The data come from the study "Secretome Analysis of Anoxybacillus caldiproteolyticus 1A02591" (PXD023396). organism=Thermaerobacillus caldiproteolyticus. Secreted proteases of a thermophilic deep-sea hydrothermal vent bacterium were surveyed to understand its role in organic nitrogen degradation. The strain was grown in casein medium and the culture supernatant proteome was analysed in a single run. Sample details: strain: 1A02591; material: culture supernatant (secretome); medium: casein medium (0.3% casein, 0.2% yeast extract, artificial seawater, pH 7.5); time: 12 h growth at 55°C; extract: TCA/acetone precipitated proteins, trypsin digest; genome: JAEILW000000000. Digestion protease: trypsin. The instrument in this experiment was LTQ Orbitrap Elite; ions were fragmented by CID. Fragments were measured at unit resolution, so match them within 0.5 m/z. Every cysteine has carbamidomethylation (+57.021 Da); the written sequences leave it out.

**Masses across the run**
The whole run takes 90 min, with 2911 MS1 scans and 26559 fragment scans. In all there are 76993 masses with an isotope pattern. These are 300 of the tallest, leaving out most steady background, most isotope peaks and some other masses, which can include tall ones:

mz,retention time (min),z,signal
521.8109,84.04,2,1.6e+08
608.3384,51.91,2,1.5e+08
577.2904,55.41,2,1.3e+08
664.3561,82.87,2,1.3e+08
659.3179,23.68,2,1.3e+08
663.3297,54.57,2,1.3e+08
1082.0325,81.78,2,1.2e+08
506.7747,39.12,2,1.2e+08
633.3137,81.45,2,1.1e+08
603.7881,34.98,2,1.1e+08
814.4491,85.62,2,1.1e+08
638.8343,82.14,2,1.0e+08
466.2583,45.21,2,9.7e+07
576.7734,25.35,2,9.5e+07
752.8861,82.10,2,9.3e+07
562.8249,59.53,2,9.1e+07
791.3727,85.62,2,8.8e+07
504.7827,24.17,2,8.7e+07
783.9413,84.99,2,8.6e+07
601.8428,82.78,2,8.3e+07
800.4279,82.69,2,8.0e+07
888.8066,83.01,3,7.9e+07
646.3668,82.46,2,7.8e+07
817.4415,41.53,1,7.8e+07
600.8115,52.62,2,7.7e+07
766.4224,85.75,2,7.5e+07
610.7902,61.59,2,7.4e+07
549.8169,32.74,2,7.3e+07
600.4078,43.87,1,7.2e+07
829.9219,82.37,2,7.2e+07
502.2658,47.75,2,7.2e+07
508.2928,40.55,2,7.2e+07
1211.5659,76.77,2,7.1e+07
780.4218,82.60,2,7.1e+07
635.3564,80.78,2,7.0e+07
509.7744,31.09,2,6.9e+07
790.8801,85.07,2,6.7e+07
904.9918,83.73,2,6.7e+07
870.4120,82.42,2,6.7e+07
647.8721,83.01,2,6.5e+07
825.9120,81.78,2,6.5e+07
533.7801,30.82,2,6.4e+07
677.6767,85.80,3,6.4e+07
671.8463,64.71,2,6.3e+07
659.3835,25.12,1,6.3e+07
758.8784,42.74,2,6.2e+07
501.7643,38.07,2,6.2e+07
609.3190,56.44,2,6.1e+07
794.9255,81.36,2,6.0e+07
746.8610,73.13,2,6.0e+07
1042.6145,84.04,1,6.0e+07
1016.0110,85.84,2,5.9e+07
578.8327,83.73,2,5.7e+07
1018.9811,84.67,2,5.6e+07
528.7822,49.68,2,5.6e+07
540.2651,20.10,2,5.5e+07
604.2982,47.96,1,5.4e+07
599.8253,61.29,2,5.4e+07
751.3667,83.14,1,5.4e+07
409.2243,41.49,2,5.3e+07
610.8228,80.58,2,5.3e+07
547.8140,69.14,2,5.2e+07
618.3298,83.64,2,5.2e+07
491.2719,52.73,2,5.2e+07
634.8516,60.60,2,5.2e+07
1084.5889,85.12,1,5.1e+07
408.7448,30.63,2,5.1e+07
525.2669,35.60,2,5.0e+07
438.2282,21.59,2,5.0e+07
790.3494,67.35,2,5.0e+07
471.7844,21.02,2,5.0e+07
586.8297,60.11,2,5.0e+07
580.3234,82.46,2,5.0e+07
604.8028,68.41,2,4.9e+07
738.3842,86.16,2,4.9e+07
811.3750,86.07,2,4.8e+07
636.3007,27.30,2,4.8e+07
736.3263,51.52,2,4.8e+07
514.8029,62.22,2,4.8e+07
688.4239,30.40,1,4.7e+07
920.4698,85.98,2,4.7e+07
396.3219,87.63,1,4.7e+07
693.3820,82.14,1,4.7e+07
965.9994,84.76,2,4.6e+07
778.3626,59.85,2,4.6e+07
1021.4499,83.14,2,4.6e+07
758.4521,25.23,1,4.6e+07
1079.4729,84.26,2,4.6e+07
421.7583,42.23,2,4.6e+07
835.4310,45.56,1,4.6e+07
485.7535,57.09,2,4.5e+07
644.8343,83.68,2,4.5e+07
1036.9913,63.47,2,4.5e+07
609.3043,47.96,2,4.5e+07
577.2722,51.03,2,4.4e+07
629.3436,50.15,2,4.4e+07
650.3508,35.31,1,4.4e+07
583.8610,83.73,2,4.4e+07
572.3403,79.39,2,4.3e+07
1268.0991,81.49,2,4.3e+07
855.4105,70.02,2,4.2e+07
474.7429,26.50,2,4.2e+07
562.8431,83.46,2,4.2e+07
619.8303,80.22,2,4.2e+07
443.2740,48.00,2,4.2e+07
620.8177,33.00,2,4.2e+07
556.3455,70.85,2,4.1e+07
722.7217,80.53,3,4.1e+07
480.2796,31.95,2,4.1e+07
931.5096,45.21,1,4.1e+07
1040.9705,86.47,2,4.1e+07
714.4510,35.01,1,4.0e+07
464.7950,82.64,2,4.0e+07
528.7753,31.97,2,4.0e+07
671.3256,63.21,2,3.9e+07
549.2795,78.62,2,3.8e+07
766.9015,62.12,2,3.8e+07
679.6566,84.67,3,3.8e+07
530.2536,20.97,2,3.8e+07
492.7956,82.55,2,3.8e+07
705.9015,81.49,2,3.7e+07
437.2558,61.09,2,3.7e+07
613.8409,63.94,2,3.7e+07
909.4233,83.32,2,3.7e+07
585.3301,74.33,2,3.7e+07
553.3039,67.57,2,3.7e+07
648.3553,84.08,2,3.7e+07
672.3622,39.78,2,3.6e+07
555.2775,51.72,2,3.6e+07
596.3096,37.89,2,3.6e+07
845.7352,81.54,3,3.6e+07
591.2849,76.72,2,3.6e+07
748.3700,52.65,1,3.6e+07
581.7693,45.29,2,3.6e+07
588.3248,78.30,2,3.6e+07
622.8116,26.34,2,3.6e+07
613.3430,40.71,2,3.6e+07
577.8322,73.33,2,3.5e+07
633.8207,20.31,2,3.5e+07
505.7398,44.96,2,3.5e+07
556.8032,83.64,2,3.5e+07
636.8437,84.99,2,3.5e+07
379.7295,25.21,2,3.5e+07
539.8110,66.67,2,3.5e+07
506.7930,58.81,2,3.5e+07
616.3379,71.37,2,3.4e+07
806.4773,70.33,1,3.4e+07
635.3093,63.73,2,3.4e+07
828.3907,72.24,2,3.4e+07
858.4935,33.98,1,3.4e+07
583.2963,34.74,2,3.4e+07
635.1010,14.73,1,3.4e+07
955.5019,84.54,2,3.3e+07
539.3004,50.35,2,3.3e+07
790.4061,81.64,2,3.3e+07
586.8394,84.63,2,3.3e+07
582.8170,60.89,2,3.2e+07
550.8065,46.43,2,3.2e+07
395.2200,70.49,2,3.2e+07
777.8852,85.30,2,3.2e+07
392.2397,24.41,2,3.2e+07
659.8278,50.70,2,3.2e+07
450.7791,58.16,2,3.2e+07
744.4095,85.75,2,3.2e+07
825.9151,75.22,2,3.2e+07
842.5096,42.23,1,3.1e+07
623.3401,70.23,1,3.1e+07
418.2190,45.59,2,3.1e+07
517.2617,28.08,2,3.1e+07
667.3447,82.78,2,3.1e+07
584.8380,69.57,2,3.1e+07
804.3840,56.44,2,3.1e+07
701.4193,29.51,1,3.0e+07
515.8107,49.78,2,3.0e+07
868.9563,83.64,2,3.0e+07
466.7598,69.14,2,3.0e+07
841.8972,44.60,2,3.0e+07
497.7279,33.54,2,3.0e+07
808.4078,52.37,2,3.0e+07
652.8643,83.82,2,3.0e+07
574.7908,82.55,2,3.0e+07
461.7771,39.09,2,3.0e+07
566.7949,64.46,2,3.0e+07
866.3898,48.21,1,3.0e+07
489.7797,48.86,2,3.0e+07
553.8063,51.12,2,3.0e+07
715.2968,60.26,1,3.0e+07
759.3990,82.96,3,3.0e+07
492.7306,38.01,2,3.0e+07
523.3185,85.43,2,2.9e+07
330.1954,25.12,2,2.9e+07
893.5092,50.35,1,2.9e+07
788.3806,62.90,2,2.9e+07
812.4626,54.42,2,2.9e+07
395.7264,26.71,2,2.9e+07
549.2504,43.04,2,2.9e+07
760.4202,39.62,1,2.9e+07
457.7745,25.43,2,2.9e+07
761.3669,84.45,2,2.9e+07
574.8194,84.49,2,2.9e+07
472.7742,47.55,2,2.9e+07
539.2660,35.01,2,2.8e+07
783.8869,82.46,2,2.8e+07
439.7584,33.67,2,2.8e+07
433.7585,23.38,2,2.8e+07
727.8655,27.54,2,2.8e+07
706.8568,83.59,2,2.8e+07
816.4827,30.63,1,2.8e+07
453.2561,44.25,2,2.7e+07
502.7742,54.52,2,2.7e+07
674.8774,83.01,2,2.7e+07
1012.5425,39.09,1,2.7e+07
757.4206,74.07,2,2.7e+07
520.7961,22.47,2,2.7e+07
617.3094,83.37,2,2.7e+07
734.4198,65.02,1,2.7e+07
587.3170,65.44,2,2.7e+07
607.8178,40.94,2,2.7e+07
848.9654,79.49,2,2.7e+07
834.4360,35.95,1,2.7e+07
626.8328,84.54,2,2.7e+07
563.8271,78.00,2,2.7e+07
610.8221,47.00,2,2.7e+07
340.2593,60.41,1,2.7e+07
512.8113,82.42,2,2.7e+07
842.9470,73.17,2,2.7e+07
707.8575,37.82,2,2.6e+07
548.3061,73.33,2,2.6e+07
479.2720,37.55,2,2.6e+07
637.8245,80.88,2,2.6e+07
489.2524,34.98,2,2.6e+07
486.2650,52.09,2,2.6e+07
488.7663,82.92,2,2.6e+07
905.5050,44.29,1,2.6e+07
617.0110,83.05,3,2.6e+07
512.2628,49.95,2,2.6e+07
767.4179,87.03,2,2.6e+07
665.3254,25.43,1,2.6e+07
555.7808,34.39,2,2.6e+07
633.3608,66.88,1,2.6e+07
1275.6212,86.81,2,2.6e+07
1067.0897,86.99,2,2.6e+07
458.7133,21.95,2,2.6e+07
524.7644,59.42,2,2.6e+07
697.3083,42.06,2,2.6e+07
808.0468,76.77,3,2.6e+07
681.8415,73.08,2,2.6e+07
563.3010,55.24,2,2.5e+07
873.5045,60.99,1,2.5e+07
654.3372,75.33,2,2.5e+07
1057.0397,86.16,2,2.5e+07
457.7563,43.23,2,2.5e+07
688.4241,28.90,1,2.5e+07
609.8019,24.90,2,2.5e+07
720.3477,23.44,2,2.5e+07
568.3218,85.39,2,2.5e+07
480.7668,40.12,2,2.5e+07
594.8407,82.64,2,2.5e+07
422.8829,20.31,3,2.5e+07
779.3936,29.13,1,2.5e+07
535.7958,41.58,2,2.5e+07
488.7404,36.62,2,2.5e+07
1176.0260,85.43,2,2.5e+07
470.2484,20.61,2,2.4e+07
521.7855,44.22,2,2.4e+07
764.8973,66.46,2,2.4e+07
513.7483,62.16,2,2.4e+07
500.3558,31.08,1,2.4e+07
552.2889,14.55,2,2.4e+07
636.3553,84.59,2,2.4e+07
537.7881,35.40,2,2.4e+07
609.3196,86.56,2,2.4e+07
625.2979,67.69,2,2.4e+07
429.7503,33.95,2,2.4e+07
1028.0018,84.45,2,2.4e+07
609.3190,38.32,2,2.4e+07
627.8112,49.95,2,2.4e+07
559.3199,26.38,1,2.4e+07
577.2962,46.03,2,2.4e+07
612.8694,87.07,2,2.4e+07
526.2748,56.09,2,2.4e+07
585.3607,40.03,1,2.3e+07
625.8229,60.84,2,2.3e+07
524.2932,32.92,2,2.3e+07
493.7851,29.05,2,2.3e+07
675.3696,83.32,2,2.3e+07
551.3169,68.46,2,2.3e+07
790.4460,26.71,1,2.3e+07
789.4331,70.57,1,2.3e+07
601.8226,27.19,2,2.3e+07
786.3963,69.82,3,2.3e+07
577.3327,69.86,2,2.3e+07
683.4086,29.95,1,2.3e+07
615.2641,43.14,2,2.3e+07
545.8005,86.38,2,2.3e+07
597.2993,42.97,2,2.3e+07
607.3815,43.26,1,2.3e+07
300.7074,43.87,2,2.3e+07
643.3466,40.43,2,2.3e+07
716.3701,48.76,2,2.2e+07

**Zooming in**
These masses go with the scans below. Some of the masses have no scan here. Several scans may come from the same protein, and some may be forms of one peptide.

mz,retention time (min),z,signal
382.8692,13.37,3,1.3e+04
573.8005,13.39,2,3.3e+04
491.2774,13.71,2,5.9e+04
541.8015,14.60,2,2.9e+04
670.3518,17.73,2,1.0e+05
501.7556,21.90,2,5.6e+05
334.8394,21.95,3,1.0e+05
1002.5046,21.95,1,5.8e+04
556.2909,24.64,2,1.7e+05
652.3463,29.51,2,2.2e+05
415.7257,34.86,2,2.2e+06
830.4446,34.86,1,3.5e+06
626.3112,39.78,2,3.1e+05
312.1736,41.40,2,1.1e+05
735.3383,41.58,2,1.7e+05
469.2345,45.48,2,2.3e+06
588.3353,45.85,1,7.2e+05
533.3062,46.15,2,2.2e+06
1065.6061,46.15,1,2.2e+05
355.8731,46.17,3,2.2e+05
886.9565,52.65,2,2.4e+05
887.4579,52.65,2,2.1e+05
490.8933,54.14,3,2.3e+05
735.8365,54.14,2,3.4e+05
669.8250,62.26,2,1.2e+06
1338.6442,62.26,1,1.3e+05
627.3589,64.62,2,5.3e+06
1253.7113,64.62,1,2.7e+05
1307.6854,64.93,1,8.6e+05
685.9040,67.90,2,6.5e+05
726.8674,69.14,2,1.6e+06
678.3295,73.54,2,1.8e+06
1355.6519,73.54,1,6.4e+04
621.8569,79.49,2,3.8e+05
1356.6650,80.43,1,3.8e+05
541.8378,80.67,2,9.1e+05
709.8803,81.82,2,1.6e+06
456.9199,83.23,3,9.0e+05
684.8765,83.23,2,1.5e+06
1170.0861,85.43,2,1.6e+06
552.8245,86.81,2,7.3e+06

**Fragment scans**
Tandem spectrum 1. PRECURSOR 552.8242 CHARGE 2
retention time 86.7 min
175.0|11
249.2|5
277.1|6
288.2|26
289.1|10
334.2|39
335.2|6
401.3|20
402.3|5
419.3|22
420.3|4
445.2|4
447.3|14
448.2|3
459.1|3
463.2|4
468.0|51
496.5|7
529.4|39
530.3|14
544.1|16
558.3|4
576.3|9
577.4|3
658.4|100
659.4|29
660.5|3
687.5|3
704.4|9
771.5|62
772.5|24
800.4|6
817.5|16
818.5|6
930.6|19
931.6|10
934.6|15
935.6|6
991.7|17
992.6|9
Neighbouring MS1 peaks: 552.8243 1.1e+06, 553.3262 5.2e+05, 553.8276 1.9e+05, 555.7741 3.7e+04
Assignment: unassigned

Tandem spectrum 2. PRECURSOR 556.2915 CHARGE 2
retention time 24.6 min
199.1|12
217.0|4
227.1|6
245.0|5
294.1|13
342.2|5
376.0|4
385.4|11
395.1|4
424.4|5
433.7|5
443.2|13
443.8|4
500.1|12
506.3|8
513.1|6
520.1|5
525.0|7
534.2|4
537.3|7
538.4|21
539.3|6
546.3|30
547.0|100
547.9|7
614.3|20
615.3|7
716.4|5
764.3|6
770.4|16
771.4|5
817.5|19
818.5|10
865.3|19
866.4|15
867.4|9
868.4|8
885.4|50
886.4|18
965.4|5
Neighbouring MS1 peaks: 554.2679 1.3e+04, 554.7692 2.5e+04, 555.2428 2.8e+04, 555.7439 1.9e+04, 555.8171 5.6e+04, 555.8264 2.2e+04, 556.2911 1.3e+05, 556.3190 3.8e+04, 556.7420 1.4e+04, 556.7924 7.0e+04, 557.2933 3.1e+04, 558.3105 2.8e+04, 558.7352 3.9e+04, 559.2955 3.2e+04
Assignment: IIDGVTHNDK (0.99)
Fragment assignments: 199.1 is a(2), 227.1 is b(2), 245.0 is y(2)-NH3, 342.2 is b(3), 376.0 is y(3), 443.2 is y(8)^2, 513.1 is y(4), 547.0 is precursor-H2O^2, 614.3 is y(5), 615.3 is y(5) isotope, 770.4 is y(7), 771.4 is y(7) isotope, 885.4 is y(8), 886.4 is y(8) isotope, 965.4 is b(9)

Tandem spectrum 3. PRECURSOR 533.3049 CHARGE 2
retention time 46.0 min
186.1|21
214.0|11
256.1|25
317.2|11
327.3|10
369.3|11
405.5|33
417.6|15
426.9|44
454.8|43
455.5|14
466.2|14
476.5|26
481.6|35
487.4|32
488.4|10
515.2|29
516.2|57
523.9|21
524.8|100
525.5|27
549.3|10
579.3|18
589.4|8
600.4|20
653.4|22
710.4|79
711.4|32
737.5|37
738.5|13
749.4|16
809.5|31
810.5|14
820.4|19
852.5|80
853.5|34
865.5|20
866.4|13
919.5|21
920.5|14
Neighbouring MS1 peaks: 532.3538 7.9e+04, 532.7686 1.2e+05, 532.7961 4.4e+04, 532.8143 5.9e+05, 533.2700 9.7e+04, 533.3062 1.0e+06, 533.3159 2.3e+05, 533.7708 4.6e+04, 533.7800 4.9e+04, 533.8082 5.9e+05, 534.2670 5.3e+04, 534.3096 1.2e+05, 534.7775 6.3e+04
Assignment: NVDHIGIAVK (0.99)
Fragment assignments: 186.1 is a(2), 214.0 is b(2), 317.2 is y(3), 369.3 is y(7)^2, 426.9 is y(8)^2, 466.2 is b(4), 476.5 is y(9)^2, 487.4 is y(5), 488.4 is y(5) isotope, 579.3 is b(5), 600.4 is y(6), 737.5 is y(7), 738.5 is y(7) isotope, 749.4 is b(7), 820.4 is b(8), 852.5 is y(8), 853.5 is y(8) isotope, 919.5 is b(9), 920.5 is b(9) isotope

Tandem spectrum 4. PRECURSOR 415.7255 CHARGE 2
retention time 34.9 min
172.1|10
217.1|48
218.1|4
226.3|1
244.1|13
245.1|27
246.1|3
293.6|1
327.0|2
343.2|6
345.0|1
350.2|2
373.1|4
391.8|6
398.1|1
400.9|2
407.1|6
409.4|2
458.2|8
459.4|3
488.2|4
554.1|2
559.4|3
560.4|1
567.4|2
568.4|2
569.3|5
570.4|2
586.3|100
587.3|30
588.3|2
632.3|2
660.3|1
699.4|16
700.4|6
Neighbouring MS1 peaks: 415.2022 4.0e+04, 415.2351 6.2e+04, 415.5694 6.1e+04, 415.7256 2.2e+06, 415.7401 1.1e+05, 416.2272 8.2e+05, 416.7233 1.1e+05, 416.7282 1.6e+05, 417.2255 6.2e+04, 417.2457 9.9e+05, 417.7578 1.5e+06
Assignment: MIQDVPK (0.99)
Fragment assignments: 217.1 is a(2), 244.1 is y(2), 245.1 is b(2), 343.2 is y(3), 373.1 is b(3), 458.2 is y(4), 459.4 is y(4) isotope, 488.2 is b(4), 559.4 is a(5), 586.3 is y(5), 699.4 is y(6), 700.4 is y(6) isotope

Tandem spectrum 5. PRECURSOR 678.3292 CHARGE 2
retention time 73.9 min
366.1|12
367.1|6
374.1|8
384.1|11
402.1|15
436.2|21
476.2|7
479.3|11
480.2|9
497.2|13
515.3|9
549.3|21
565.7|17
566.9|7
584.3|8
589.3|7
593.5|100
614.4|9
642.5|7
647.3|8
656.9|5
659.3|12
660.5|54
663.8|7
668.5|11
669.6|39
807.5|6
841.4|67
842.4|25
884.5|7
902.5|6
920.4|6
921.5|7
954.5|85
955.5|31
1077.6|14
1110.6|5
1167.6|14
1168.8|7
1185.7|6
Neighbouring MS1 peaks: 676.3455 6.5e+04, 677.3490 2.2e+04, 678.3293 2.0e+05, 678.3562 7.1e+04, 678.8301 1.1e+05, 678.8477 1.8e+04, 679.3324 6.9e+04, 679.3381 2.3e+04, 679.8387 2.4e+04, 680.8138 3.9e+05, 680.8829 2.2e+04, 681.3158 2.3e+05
Assignment: STGGVLYELCEK (0.99)
Fragment assignments: 384.1 is b(5)-H2O, 402.1 is b(5), 436.2 is y(3), 497.2 is b(6)-H2O, 515.3 is b(6), 549.3 is y(4), 584.3 is y(10)^2, 669.6 is precursor-H2O^2, 807.5 is b(8), 841.4 is y(6), 842.4 is y(6) isotope, 902.5 is b(9)-H2O, 920.4 is b(9), 954.5 is y(7), 955.5 is y(7) isotope, 1110.6 is y(9), 1167.6 is y(10), 1168.8 is y(10) isotope

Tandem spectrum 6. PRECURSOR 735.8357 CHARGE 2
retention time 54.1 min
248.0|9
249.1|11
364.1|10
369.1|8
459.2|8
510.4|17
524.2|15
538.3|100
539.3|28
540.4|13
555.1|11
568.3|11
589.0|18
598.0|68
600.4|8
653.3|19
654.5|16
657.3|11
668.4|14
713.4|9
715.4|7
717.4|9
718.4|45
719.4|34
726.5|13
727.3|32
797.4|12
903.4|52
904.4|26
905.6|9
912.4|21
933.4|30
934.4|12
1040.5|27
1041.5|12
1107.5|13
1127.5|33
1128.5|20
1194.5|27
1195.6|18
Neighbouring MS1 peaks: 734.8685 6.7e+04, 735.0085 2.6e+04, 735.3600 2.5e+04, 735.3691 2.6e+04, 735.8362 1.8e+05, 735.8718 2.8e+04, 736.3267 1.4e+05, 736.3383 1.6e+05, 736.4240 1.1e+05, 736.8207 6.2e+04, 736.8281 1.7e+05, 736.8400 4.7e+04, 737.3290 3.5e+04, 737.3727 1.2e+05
Assignment: YLSGFYSDPHER (0.99)
Fragment assignments: 249.1 is a(2), 364.1 is b(3), 538.3 is y(4), 539.3 is y(4) isotope, 568.3 is b(5), 598.0 is y(10)^2, 653.3 is y(5), 654.5 is y(11)^2, 713.4 is b(6)-H2O, 727.3 is precursor-H2O^2, 903.4 is y(7), 904.4 is y(7) isotope, 933.4 is b(8), 934.4 is b(8) isotope, 1107.5 is y(9), 1194.5 is y(10), 1195.6 is y(10) isotope

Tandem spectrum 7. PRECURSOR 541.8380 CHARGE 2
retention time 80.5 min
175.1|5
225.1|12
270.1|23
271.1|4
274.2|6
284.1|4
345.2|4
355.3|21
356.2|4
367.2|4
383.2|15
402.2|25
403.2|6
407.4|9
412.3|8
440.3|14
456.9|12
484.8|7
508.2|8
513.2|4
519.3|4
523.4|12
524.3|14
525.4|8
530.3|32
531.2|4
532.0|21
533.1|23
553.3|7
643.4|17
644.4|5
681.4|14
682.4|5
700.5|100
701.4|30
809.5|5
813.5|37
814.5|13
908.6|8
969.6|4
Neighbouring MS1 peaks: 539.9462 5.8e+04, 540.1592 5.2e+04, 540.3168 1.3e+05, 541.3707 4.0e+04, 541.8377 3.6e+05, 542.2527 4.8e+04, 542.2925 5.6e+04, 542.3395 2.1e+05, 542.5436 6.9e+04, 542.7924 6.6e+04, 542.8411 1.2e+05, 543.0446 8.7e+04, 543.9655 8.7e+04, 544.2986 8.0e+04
Assignment: IGVLGLQGAVR (0.99)
Fragment assignments: 175.1 is y(1), 270.1 is b(3), 274.2 is y(2), 345.2 is y(3), 355.3 is a(4), 383.2 is b(4), 402.2 is y(4), 403.2 is y(4) isotope, 407.4 is y(8)^2, 440.3 is b(5), 456.9 is y(9)^2, 513.2 is y(5)-NH3, 530.3 is y(5), 531.2 is y(5) isotope, 533.1 is precursor-H2O^2, 553.3 is b(6), 643.4 is y(6), 644.4 is y(6) isotope, 681.4 is b(7), 700.5 is y(7), 701.4 is y(7) isotope, 809.5 is b(9), 813.5 is y(8), 814.5 is y(8) isotope, 908.6 is b(10), 969.6 is y(10)

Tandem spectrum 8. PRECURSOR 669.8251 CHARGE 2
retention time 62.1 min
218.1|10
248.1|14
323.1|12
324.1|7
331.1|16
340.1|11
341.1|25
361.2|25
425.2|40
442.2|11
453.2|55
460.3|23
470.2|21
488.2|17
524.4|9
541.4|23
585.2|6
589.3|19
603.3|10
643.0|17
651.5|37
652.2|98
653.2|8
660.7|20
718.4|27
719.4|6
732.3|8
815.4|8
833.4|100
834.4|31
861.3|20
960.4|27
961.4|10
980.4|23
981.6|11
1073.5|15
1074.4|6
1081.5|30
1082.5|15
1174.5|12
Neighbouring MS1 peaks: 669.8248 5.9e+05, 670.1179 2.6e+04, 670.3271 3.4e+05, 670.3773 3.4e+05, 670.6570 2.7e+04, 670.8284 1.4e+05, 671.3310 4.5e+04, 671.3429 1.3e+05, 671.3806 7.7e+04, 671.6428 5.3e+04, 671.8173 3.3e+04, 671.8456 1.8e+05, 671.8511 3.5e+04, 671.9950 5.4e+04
Assignment: EQTFDEEVLTK (0.99)
Fragment assignments: 248.1 is y(2), 331.1 is a(3), 341.1 is b(3)-H2O, 361.2 is y(3), 460.3 is y(4), 488.2 is b(4)-H2O, 541.4 is y(9)^2, 589.3 is y(5), 603.3 is b(5)-H2O, 660.7 is precursor-H2O^2, 718.4 is y(6), 719.4 is y(6) isotope, 732.3 is b(6)-H2O, 815.4 is y(7)-H2O, 833.4 is y(7), 834.4 is y(7) isotope, 861.3 is b(7)-H2O, 960.4 is b(8)-H2O, 980.4 is y(8), 981.6 is y(8) isotope, 1073.5 is b(9)-H2O, 1081.5 is y(9), 1082.5 is y(9) isotope, 1174.5 is b(10)-H2O

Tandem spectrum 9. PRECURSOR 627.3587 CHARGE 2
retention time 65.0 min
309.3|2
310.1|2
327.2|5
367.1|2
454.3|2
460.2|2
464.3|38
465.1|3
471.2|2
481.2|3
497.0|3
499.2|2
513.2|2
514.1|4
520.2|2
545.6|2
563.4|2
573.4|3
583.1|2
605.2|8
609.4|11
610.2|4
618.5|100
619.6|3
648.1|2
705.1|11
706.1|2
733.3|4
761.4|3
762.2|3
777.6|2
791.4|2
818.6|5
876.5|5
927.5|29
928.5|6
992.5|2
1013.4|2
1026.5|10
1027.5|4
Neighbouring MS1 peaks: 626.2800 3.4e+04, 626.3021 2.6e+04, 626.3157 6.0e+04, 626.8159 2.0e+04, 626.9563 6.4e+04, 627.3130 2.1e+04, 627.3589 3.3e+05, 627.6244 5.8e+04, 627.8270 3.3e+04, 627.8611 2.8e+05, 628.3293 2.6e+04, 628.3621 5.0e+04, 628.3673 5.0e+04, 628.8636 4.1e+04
Assignment: QVVPEQIAIEK (0.99)
Fragment assignments: 309.3 is b(3)-H2O, 310.1 is b(3)-NH3, 327.2 is b(3), 460.2 is y(4), 464.3 is y(8)^2, 573.4 is y(5), 618.5 is precursor-H2O^2, 927.5 is y(8), 928.5 is y(8) isotope, 1026.5 is y(9), 1027.5 is y(9) isotope

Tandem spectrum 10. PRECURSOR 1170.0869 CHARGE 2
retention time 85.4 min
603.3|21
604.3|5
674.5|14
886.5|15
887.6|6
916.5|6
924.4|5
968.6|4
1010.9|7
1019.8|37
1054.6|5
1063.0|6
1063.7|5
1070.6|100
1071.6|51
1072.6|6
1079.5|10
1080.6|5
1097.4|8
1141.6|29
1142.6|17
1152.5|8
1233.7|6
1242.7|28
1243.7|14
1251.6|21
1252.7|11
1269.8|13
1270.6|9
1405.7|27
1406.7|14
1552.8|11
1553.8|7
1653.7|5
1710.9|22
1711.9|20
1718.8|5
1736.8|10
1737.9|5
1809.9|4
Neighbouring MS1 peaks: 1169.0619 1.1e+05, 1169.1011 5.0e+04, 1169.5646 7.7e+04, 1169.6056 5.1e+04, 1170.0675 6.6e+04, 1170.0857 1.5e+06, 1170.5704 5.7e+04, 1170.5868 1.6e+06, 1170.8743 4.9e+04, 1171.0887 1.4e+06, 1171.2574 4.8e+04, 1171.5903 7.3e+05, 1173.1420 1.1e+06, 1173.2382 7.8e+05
Assignment: ITSPMVGTFYTAPSPDAPPYVK (0.99)
Fragment assignments: 603.3 is y(5), 604.3 is y(5) isotope, 674.5 is y(6), 886.5 is y(8), 887.6 is y(8) isotope, 916.5 is b(9)-H2O, 1019.8 is y(19)^2, 1063.0 is y(20)^2, 1070.6 is y(10), 1071.6 is y(10) isotope, 1079.5 is b(10)-H2O, 1080.6 is b(10)-H2O isotope, 1097.4 is b(10), 1141.6 is y(11), 1142.6 is y(11) isotope, 1242.7 is y(12), 1243.7 is y(12) isotope, 1251.6 is b(12)-H2O, 1252.7 is b(12)-H2O isotope, 1269.8 is b(12), 1270.6 is b(12) isotope, 1405.7 is y(13), 1406.7 is y(13) isotope, 1552.8 is y(14), 1553.8 is y(14) isotope, 1653.7 is y(15), 1710.9 is y(16), 1711.9 is y(16) isotope, 1718.8 is b(17)-H2O, 1736.8 is b(17), 1737.9 is b(17) isotope, 1809.9 is y(17)

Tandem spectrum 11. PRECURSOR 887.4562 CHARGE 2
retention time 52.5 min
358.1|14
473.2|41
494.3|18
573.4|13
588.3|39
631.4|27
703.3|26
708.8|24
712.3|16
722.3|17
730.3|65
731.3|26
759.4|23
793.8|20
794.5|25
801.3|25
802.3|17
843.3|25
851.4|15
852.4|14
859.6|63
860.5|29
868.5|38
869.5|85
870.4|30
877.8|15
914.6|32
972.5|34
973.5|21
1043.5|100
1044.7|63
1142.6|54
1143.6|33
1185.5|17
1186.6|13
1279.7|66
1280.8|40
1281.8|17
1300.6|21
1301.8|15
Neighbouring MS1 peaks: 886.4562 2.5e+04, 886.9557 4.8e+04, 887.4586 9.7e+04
Assignment: GEGIHHVALGVDDIQGR picked at isotope +1 (0.99)
Fragment assignments: 473.2 is y(4), 494.3 is b(5), 588.3 is y(5), 631.4 is b(6) or y(12)-H2O^2, 703.3 is y(6), 708.8 is y(13)^2, 712.3 is b(7)-H2O, 730.3 is b(7), 731.3 is b(7) isotope, 793.8 is y(15)^2, 801.3 is b(8), 859.6 is y(8), 860.5 is y(8) isotope, 877.8 is precursor-H2O^2, 972.5 is y(9), 973.5 is y(9) isotope, 1043.5 is y(10), 1044.7 is y(10) isotope, 1142.6 is y(11), 1143.6 is y(11) isotope, 1185.5 is b(12), 1186.6 is b(12) isotope, 1279.7 is y(12), 1280.8 is y(12) isotope, 1300.6 is b(13), 1301.8 is b(13) isotope

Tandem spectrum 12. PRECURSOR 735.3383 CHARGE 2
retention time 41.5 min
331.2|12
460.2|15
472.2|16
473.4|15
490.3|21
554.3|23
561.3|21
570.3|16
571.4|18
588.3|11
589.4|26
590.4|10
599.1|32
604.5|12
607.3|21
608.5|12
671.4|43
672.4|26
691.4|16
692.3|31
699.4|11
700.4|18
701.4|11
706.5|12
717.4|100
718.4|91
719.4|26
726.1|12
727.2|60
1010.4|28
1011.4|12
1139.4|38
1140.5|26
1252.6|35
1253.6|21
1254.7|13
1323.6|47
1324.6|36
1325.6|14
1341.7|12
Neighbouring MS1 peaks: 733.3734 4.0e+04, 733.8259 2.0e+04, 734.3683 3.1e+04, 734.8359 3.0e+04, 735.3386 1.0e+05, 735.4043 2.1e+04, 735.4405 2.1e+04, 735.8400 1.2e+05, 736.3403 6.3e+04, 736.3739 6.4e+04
Assignment: GSECGSRFEELAK (0.99)
Fragment assignments: 331.2 is y(3), 460.2 is y(4), 490.3 is y(8)^2, 570.3 is b(10)^2, 571.4 is y(5)-H2O, 589.4 is y(5), 590.4 is y(5) isotope, 599.1 is y(10)^2, 1010.4 is b(9), 1011.4 is b(9) isotope, 1139.4 is b(10), 1140.5 is b(10) isotope, 1252.6 is b(11), 1253.6 is b(11) isotope, 1323.6 is b(12), 1324.6 is b(12) isotope

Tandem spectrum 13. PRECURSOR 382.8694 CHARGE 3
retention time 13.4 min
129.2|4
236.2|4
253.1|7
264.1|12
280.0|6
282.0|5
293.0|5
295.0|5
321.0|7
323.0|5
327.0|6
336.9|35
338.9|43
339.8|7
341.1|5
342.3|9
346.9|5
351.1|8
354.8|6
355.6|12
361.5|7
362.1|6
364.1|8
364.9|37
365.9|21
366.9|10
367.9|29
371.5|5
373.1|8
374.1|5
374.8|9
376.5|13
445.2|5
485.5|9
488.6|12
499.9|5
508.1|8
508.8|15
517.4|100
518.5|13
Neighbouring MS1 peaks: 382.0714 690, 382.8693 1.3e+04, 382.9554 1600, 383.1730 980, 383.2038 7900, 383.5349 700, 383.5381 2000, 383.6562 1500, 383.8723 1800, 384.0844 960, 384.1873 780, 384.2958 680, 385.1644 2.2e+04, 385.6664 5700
Assignment: IGSHVSM[Oxidation]SGKK (0.99)
Fragment assignments: 364.9 is b(7)^2, 367.9 is y(7)-H2O^2, 445.2 is y(8)^2, 488.6 is y(9)^2, 517.4 is y(10)^2

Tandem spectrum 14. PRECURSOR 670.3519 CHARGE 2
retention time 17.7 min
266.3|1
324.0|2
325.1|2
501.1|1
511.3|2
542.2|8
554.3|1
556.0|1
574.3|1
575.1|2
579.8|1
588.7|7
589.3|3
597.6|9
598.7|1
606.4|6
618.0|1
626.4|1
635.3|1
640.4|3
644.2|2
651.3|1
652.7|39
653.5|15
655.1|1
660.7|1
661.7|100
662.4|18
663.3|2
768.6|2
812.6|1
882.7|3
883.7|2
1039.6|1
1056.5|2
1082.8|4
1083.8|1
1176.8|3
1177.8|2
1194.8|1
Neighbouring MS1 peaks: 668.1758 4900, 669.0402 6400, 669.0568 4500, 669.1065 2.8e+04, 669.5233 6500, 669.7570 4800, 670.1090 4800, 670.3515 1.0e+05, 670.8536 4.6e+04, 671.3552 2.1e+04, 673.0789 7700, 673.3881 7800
Assignment: QETVNKENLHK (0.99)
Fragment assignments: 511.3 is y(4), 542.2 is y(9)^2, 597.6 is b(10)^2 or y(10)-H2O^2, 606.4 is y(10)^2, 640.4 is y(5), 661.7 is precursor-H2O^2, 768.6 is y(6), 882.7 is y(7), 883.7 is y(7) isotope, 1082.8 is y(9), 1083.8 is y(9) isotope, 1176.8 is b(10)-NH3, 1177.8 is b(10)-NH3 isotope

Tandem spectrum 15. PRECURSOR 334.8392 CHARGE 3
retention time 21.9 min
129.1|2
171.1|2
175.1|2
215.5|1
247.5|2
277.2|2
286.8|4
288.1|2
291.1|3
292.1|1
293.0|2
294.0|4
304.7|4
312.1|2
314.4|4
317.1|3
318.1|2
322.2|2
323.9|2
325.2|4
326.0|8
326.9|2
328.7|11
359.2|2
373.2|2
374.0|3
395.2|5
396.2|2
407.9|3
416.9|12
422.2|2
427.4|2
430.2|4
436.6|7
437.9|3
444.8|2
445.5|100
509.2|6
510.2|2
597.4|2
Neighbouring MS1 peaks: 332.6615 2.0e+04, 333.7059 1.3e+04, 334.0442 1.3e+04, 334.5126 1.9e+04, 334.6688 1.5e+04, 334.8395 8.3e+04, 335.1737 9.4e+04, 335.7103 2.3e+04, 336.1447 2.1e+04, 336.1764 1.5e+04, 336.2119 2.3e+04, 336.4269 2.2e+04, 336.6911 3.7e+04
Assignment: IGSHVSMSGK (0.99)
Fragment assignments: 171.1 is b(2), 247.5 is b(5)^2, 304.7 is y(6)^2, 328.7 is precursor-H2O^3, 395.2 is b(4), 396.2 is b(4) isotope, 416.9 is y(8)^2, 422.2 is y(4), 445.5 is y(9)^2, 509.2 is y(5), 510.2 is y(5) isotope

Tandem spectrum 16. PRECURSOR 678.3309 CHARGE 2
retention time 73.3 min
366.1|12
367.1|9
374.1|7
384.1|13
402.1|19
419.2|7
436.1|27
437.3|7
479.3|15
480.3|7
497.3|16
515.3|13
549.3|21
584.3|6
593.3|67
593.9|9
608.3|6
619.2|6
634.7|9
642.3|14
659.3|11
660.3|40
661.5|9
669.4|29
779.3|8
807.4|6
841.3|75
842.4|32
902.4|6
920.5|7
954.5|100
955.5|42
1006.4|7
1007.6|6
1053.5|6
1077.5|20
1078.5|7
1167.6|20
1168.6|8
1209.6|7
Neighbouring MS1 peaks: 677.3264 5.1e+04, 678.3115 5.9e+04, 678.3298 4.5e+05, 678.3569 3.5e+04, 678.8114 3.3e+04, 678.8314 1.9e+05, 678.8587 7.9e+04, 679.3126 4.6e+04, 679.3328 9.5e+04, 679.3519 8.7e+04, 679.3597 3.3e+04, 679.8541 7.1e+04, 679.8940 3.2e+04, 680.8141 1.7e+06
The same precursor as scan 5. The peaks in common include that scan's b(8), b(9), y(3), y(4), y(6), y(7), y(10) and y(10)^2.
Assignment: STGGVLYELCEK (0.99)
Fragment assignments: 374.1 is a(5), 384.1 is b(5)-H2O, 402.1 is b(5), 419.2 is y(3)-NH3, 436.1 is y(3), 437.3 is y(3) isotope, 497.3 is b(6)-H2O, 515.3 is b(6), 549.3 is y(4), 584.3 is y(10)^2, 634.7 is y(11)^2, 660.3 is b(7)-H2O or y(5)-H2O, 669.4 is precursor-H2O^2, 779.3 is a(8), 807.4 is b(8), 841.3 is y(6), 842.4 is y(6) isotope, 902.4 is b(9)-H2O, 920.5 is b(9), 954.5 is y(7), 955.5 is y(7) isotope, 1053.5 is y(8), 1167.6 is y(10), 1168.6 is y(10) isotope, 1209.6 is b(11)

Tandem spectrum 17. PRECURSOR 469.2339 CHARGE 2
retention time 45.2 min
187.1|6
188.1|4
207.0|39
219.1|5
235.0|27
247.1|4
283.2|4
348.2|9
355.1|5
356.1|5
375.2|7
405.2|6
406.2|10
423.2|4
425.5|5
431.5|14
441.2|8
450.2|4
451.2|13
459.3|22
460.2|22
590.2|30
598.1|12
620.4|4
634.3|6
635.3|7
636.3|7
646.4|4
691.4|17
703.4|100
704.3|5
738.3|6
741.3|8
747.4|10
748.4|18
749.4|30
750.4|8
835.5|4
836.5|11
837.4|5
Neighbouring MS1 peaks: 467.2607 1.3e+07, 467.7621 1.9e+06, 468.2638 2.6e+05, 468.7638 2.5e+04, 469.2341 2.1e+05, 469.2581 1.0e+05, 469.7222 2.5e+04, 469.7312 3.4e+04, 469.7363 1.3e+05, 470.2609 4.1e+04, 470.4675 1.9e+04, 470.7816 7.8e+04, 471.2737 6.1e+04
Assignment: SFLNAEEK (0.50)
Fragment assignments: 207.0 is a(2), 235.0 is b(2), 348.2 is b(3), 405.2 is y(3), 460.2 is precursor-H2O^2, 590.2 is y(5), 634.3 is a(6), 703.4 is y(6), 704.3 is y(6) isotope

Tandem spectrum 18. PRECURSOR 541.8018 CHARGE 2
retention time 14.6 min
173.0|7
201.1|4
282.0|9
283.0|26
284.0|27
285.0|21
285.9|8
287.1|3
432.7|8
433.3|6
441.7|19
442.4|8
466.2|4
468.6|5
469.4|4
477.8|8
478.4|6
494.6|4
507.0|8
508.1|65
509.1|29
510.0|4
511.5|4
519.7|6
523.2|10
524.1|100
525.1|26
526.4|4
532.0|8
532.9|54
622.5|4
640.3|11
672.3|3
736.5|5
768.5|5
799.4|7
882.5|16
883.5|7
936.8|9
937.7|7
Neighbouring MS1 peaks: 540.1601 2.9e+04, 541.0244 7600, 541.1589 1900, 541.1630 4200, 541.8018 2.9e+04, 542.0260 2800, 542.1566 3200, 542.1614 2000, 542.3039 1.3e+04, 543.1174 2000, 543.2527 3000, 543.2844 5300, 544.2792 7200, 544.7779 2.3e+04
Against scan 14, this peptide measures about 257.10 Da lighter. The peaks in common include scan 14's y(5), y(6) and y(7).
Assignment: TVNKENLHK (0.99)
Fragment assignments: 173.0 is a(2), 201.1 is b(2), 284.0 is y(2), 432.7 is y(7)-H2O^2, 441.7 is y(7)^2, 532.9 is precursor-H2O^2, 640.3 is y(5), 768.5 is y(6), 799.4 is b(7), 882.5 is y(7), 883.5 is y(7) isotope

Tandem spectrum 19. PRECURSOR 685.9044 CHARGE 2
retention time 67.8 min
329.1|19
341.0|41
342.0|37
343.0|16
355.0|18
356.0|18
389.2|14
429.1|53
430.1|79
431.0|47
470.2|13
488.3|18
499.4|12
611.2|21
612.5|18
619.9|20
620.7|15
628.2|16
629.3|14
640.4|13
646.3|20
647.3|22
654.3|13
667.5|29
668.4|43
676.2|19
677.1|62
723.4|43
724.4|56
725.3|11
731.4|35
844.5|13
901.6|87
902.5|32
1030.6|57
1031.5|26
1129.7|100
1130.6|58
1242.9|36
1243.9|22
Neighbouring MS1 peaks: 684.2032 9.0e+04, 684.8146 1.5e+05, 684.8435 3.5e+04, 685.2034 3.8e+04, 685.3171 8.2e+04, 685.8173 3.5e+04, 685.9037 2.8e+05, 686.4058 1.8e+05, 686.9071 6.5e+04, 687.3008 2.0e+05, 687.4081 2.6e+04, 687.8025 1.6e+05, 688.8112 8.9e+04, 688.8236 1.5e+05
Assignment: KIVEGLNEVLTR (0.99)
Fragment assignments: 389.2 is y(3), 470.2 is b(4), 488.3 is y(4), 499.4 is a(5), 612.5 is a(6), 640.4 is b(6), 677.1 is precursor-H2O^2, 731.4 is y(6), 844.5 is y(7), 901.6 is y(8), 902.5 is y(8) isotope, 1030.6 is y(9), 1031.5 is y(9) isotope, 1129.7 is y(10), 1130.6 is y(10) isotope, 1242.9 is y(11), 1243.9 is y(11) isotope

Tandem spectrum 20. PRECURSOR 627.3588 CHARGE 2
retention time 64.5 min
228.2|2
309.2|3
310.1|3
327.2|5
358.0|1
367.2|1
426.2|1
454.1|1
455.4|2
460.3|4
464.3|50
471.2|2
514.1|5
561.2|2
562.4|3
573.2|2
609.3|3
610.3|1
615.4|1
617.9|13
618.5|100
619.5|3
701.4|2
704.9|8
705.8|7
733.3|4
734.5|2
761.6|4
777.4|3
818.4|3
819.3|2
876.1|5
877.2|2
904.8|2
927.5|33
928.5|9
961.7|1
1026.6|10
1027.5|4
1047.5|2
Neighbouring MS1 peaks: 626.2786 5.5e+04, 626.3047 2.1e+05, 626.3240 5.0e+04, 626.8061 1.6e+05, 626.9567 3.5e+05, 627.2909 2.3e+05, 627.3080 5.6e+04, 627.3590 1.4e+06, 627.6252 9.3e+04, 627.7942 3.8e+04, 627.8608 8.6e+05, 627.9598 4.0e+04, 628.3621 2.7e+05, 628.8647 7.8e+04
Same precursor as scan 9. Shared peaks include that scan's b(3), y(4), y(8), y(8)^2 and y(9).
Assignment: QVVPEQIAIEK (0.99)
Fragment assignments: 228.2 is b(2), 309.2 is b(3)-H2O, 327.2 is b(3), 460.3 is y(4), 464.3 is y(8)^2, 618.5 is precursor-H2O^2, 777.4 is b(7)-NH3, 927.5 is y(8), 928.5 is y(8) isotope, 1026.6 is y(9), 1027.5 is y(9) isotope

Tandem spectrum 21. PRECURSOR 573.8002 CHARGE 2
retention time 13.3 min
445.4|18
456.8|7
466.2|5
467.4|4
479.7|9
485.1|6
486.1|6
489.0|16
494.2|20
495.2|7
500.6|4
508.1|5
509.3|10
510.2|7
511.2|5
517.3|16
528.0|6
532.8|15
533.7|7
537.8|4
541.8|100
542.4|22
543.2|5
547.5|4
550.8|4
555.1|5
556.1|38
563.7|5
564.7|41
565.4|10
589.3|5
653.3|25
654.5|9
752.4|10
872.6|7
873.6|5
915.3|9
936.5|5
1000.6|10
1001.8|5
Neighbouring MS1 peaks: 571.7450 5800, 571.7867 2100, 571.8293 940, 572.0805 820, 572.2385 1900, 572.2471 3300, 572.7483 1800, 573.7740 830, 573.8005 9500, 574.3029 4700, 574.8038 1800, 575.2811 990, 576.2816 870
The same neutral mass as scan 13, at another charge and at about the same time. Shared peaks include that scan's y(8)^2, y(9)^2 and y(10)^2.
Assignment: IGSHVSM[Oxidation]SGKK (0.99)
Fragment assignments: 445.4 is y(8)^2, 479.7 is y(9)-H2O^2, 489.0 is y(9)^2, 494.2 is b(5), 495.2 is b(5) isotope, 517.3 is y(10)^2, 564.7 is precursor-H2O^2, 653.3 is y(6), 654.5 is y(6) isotope, 752.4 is y(7), 1000.6 is b(10), 1001.8 is b(10) isotope

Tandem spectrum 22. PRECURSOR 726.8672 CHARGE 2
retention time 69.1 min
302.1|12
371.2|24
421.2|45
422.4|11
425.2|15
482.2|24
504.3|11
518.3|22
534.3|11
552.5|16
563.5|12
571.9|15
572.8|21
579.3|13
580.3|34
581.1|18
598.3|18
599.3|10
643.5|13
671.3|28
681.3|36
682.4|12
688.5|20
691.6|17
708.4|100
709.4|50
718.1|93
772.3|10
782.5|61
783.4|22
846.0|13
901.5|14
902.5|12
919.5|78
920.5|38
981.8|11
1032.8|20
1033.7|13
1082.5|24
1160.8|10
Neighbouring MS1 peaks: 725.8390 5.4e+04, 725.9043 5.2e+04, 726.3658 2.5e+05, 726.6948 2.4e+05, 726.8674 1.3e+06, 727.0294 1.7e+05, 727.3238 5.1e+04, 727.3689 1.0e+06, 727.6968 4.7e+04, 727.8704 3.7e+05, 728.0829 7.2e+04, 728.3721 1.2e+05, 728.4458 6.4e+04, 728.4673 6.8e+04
Assignment: YEQLHTYFPVR (0.99)
Fragment assignments: 371.2 is y(3), 421.2 is b(3), 422.4 is b(3) isotope, 518.3 is y(4), 534.3 is b(4), 671.3 is b(5), 681.3 is y(5), 682.4 is y(5) isotope, 718.1 is precursor-H2O^2, 772.3 is b(6), 782.5 is y(6), 783.4 is y(6) isotope, 901.5 is y(7)-H2O, 919.5 is y(7), 920.5 is y(7) isotope, 1082.5 is b(8), 1160.8 is y(9)

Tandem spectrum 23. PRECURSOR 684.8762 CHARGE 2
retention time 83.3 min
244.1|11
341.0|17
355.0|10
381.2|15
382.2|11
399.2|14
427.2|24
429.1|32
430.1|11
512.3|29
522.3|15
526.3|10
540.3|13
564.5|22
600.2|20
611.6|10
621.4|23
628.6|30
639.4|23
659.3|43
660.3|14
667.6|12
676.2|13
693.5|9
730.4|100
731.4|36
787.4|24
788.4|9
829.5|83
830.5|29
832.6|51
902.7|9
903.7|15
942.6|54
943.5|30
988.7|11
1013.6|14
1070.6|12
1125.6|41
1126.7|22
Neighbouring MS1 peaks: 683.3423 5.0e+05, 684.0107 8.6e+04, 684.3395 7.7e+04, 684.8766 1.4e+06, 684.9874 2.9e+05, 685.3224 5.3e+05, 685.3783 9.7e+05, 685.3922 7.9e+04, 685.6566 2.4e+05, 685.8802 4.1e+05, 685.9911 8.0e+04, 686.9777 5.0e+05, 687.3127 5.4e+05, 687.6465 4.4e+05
Assignment: IGAGGALVAFMHPK (0.99)
Fragment assignments: 244.1 is y(2), 381.2 is y(3), 399.2 is a(6), 427.2 is b(6), 512.3 is y(4), 522.3 is b(7)-H2O, 540.3 is b(7), 564.5 is y(11)^2, 621.4 is b(8)-H2O, 628.6 is y(13)^2, 639.4 is b(8), 659.3 is y(5), 660.3 is y(5) isotope, 676.2 is precursor-H2O^2, 730.4 is y(6), 731.4 is y(6) isotope, 829.5 is y(7), 830.5 is y(7) isotope, 942.6 is y(8), 943.5 is y(8) isotope, 988.7 is b(11), 1013.6 is y(9), 1070.6 is y(10), 1125.6 is b(12), 1126.7 is b(12) isotope

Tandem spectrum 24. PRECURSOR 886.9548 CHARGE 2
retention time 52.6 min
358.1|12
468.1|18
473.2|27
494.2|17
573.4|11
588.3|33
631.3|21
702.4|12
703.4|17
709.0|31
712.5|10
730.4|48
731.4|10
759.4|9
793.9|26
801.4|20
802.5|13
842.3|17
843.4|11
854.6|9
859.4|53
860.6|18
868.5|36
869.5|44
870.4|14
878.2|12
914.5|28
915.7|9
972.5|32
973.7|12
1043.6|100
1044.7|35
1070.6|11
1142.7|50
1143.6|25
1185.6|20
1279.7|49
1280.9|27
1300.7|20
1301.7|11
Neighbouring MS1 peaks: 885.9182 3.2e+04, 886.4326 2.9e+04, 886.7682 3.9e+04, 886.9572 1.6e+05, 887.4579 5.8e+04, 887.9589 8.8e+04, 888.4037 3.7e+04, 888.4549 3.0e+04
Assignment: GEGIHHVALGVDDIQGR (0.99)
Fragment assignments: 473.2 is y(4), 494.2 is b(5), 588.3 is y(5), 631.3 is b(6), 702.4 is a(7), 703.4 is y(6), 709.0 is y(13)^2, 730.4 is b(7), 731.4 is b(7) isotope, 793.9 is y(15)^2, 801.4 is b(8), 802.5 is y(7), 859.4 is y(8), 860.6 is y(8) isotope, 878.2 is precursor-H2O^2, 914.5 is b(9), 972.5 is y(9), 973.7 is y(9) isotope, 1043.6 is y(10), 1044.7 is y(10) isotope, 1070.6 is b(11), 1142.7 is y(11), 1143.6 is y(11) isotope, 1185.6 is b(12), 1279.7 is y(12), 1280.9 is y(12) isotope, 1300.7 is b(13), 1301.7 is b(13) isotope

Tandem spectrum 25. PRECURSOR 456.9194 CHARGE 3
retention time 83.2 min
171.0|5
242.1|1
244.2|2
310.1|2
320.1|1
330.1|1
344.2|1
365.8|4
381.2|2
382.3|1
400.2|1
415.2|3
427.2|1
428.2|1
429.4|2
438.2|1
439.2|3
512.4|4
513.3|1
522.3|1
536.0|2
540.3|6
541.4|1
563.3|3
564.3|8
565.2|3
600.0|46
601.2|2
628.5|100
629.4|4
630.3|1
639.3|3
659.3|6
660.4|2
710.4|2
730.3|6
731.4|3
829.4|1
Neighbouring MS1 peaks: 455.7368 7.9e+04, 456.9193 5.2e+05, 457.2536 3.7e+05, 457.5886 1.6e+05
Same neutral mass as scan 23, at another charge and at about the same time. Recurring here: scan 23's b(7), b(8), y(2), y(5), y(6), y(7), y(11)^2 and y(13)^2.
Assignment: IGAGGALVAFMHPK (0.99)
Fragment assignments: 171.0 is b(2), 244.2 is y(2), 365.8 is y(6)^2, 415.2 is y(7)^2, 540.3 is b(7), 541.4 is b(7) isotope, 563.3 is b(12)^2, 564.3 is y(11)^2, 600.0 is y(12)^2, 628.5 is y(13)^2, 639.3 is b(8), 659.3 is y(5), 660.4 is y(5) isotope, 710.4 is b(9), 730.3 is y(6), 731.4 is y(6) isotope, 829.4 is y(7)

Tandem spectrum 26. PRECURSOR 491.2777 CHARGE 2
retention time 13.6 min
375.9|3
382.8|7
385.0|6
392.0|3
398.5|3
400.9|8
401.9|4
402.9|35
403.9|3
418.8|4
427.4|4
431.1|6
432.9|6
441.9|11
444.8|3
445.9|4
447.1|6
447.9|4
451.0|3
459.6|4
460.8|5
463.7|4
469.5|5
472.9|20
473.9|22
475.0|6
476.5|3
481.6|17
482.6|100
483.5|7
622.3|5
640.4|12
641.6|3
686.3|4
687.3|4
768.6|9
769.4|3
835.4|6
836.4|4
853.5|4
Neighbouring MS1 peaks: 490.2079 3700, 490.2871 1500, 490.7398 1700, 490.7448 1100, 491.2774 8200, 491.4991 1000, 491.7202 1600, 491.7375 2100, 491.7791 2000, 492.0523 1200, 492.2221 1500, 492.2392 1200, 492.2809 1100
Relative to scan 18, the neutral mass is about 101.05 Da lighter. The peaks in common include scan 18's y(5), y(6) and y(7)^2.
Assignment: VNKENLHK (0.95)
Fragment assignments: 441.9 is y(7)^2, 482.6 is precursor-H2O^2, 640.4 is y(5), 768.6 is y(6), 769.4 is y(6) isotope, 835.4 is b(7), 836.4 is b(7) isotope

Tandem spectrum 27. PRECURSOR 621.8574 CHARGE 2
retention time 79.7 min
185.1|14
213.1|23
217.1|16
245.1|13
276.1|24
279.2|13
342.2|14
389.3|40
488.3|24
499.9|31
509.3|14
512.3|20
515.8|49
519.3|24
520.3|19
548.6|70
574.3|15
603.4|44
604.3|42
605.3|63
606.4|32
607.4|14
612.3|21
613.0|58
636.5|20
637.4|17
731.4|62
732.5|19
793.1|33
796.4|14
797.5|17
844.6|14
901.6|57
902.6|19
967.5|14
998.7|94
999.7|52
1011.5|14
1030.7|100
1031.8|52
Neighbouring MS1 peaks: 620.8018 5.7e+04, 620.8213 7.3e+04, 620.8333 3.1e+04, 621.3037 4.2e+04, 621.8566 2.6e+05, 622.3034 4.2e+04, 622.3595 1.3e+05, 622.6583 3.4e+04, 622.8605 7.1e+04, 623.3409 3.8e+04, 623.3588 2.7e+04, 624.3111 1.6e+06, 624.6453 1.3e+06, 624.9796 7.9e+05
Relative to scan 19, the neutral mass is about 128.09 Da lighter. The peaks in common include that scan's y(3), y(4), y(6), y(7), y(8) and y(9). Shifted by that mass: that scan's b(4) to 342.2 (b(3) here), b(6) to 512.3 (b(5) here).
Assignment: IVEGLNEVLTR (0.99)
Fragment assignments: 185.1 is a(2), 213.1 is b(2), 276.1 is y(2), 342.2 is b(3), 389.3 is y(3), 488.3 is y(4), 512.3 is b(5), 515.8 is y(9)^2, 613.0 is precursor-H2O^2, 731.4 is y(6), 732.5 is y(6) isotope, 844.6 is y(7), 901.6 is y(8), 902.6 is y(8) isotope, 967.5 is b(9), 1030.7 is y(9), 1031.8 is y(9) isotope

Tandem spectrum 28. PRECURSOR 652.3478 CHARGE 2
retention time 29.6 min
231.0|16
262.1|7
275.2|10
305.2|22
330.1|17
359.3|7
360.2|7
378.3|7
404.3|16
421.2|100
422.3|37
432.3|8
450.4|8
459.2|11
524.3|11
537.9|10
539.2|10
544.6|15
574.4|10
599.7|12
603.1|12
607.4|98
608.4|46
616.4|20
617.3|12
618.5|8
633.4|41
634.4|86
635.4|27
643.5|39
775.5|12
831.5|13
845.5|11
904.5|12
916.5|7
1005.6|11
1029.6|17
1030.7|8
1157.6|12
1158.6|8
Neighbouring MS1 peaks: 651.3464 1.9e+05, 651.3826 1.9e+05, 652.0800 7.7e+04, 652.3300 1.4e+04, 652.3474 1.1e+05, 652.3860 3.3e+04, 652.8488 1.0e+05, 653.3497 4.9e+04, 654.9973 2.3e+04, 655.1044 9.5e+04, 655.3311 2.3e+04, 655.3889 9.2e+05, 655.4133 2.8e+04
Assignment: SEIERTEAIGAK (0.95)
Fragment assignments: 275.2 is y(3), 330.1 is b(3), 459.2 is b(4) or y(5), 544.6 is y(10)^2, 643.5 is precursor-H2O^2, 845.5 is y(8) or b(7), 916.5 is b(8), 1029.6 is b(9), 1030.7 is b(9) isotope, 1157.6 is b(11), 1158.6 is b(11) isotope

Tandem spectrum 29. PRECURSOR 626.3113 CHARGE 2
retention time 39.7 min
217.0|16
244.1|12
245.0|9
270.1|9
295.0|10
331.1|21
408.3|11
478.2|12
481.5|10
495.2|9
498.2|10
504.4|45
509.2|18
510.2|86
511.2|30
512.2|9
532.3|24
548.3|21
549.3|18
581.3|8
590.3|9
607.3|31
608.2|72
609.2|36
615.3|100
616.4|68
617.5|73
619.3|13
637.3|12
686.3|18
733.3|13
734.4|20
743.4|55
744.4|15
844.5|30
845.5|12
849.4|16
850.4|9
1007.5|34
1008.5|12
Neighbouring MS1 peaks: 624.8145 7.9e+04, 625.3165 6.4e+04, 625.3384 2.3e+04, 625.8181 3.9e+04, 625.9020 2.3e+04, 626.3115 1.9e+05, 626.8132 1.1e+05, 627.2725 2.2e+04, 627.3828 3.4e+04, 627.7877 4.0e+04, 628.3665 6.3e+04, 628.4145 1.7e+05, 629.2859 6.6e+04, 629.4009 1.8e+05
Assignment: MIYTGAPQNTR (0.99)
Fragment assignments: 217.0 is a(2), 408.3 is b(3), 504.4 is y(9)^2, 509.2 is b(4), 548.3 is b(5)-H2O, 615.3 is y(5), 617.5 is precursor-H2O^2, 619.3 is b(6)-H2O, 637.3 is b(6), 686.3 is y(6), 734.4 is b(7), 743.4 is y(7), 744.4 is y(7) isotope, 844.5 is y(8), 845.5 is y(8) isotope, 1007.5 is y(9), 1008.5 is y(9) isotope

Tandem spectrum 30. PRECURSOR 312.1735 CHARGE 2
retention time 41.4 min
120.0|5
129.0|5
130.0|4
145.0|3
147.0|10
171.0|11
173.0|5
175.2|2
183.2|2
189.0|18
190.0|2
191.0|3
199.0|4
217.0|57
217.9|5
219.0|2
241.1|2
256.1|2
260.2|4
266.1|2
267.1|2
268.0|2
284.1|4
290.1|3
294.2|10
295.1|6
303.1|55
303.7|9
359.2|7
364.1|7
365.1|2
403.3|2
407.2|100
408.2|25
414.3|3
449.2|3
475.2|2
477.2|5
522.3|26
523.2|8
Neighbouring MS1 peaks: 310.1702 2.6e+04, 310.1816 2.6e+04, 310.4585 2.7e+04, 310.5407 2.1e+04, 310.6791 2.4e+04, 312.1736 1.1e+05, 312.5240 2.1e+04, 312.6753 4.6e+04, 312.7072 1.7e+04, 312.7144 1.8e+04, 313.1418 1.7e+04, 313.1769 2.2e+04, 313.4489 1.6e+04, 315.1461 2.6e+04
Assignment: unassigned

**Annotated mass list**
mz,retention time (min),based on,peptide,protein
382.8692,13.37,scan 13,IGSHVSM[Oxidation]SGKK,nfo
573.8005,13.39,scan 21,IGSHVSM[Oxidation]SGKK,nfo
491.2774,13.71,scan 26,VNKENLHK,Biotin carboxyl carrier protein of acetyl-CoA carboxylase (A0A7V9Z3N1)
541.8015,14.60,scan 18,TVNKENLHK,Biotin carboxyl carrier protein of acetyl-CoA carboxylase (A0A7V9Z3N1)
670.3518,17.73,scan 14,QETVNKENLHK,Biotin carboxyl carrier protein of acetyl-CoA carboxylase (A0A7V9Z3N1)
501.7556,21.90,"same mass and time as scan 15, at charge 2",IGSHVSMSGK,nfo
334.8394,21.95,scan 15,IGSHVSMSGK,nfo
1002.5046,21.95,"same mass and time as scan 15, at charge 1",IGSHVSMSGK,nfo
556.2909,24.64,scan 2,IIDGVTHNDK,nfo
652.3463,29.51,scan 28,SEIERTEAIGAK,nfo
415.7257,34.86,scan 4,MIQDVPK,Methylmalonyl-CoA/ethylmalonyl-CoA epimerase (A0A7W0BXA6)
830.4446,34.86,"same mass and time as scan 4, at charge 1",MIQDVPK,Methylmalonyl-CoA/ethylmalonyl-CoA epimerase (A0A7W0BXA6)
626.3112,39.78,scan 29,MIYTGAPQNTR,nfo
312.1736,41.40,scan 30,unknown,-
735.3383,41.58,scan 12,GSECGSRFEELAK,nfo
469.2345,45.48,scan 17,SFLNAEEK (uncertain),"Xaa-Pro dipeptidase (A0A7V9Z4B9), if the peptide is right"
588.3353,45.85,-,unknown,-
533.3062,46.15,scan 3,NVDHIGIAVK,Methylmalonyl-CoA/ethylmalonyl-CoA epimerase (A0A7W0BXA6)
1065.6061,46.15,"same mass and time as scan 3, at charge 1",NVDHIGIAVK,Methylmalonyl-CoA/ethylmalonyl-CoA epimerase (A0A7W0BXA6)
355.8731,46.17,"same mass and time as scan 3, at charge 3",NVDHIGIAVK,Methylmalonyl-CoA/ethylmalonyl-CoA epimerase (A0A7W0BXA6)
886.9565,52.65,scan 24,GEGIHHVALGVDDIQGR,Methylmalonyl-CoA/ethylmalonyl-CoA epimerase (A0A7W0BXA6)
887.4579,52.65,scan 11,GEGIHHVALGVDDIQGR picked at isotope +1,Methylmalonyl-CoA/ethylmalonyl-CoA epimerase (A0A7W0BXA6)
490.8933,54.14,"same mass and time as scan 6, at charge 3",YLSGFYSDPHER,Xaa-Pro dipeptidase (A0A7V9Z4B9)
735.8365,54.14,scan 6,YLSGFYSDPHER,Xaa-Pro dipeptidase (A0A7V9Z4B9)
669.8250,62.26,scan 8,EQTFDEEVLTK,nfo
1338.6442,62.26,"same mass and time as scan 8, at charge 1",EQTFDEEVLTK,nfo
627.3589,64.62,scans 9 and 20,QVVPEQIAIEK,Xaa-Pro dipeptidase (A0A7V9Z4B9)
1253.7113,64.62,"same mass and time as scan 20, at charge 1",QVVPEQIAIEK,Xaa-Pro dipeptidase (A0A7V9Z4B9)
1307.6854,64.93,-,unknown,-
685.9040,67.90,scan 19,KIVEGLNEVLTR,nfo
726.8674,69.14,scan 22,YEQLHTYFPVR,Xaa-Pro dipeptidase (A0A7V9Z4B9)
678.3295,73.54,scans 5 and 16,STGGVLYELCEK,Methylmalonyl-CoA/ethylmalonyl-CoA epimerase (A0A7W0BXA6)
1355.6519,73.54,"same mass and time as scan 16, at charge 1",STGGVLYELCEK,Methylmalonyl-CoA/ethylmalonyl-CoA epimerase (A0A7W0BXA6)
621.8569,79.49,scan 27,IVEGLNEVLTR,nfo
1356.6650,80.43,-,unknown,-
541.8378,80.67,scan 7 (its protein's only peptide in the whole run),IGVLGLQGAVR,pdxT (rests on one peptide)
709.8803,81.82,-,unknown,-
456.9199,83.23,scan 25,IGAGGALVAFMHPK,Methylmalonyl-CoA/ethylmalonyl-CoA epimerase (A0A7W0BXA6)
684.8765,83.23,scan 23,IGAGGALVAFMHPK,Methylmalonyl-CoA/ethylmalonyl-CoA epimerase (A0A7W0BXA6)
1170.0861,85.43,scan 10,ITSPMVGTFYTAPSPDAPPYVK,Biotin carboxyl carrier protein of acetyl-CoA carboxylase (A0A7V9Z3N1)
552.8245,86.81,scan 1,unknown,-

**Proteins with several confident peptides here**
- Scans 2, 8, 12, 13, 15, 19, 21, 27, 28 and 29: 9 peptides of Probable endonuclease 4 (nfo, A0A7W0BXE7, Thermaerobacillus caldiproteolyticus). These scans cover residues 4-14, 32-42, 94-105, 125-136, 151-173 and 283-293 of its 298 residues.
- Scans 3, 4, 5, 11, 16, 23, 24 and 25: 5 peptides of Methylmalonyl-CoA/ethylmalonyl-CoA epimerase (HNR31_000122, A0A7W0BXA6, Thermaerobacillus caldiproteolyticus). These scans cover residues 5-14, 74-90 and 101-133 of its 140 residues.
- Scans 6, 9, 20 and 22: 3 peptides of Xaa-Pro dipeptidase (HNR31_000554, A0A7V9Z4B9, Thermaerobacillus caldiproteolyticus). These scans cover residues 30-41, 95-105 and 113-123 of its 364 residues. Scan 17 may belong here too.
- Scans 10, 14, 18 and 26: 4 peptides of Biotin carboxyl carrier protein of acetyl-CoA carboxylase (HNR31_000173, A0A7V9Z3N1, Thermaerobacillus caldiproteolyticus). These scans cover residues 84-116 of its 170 residues.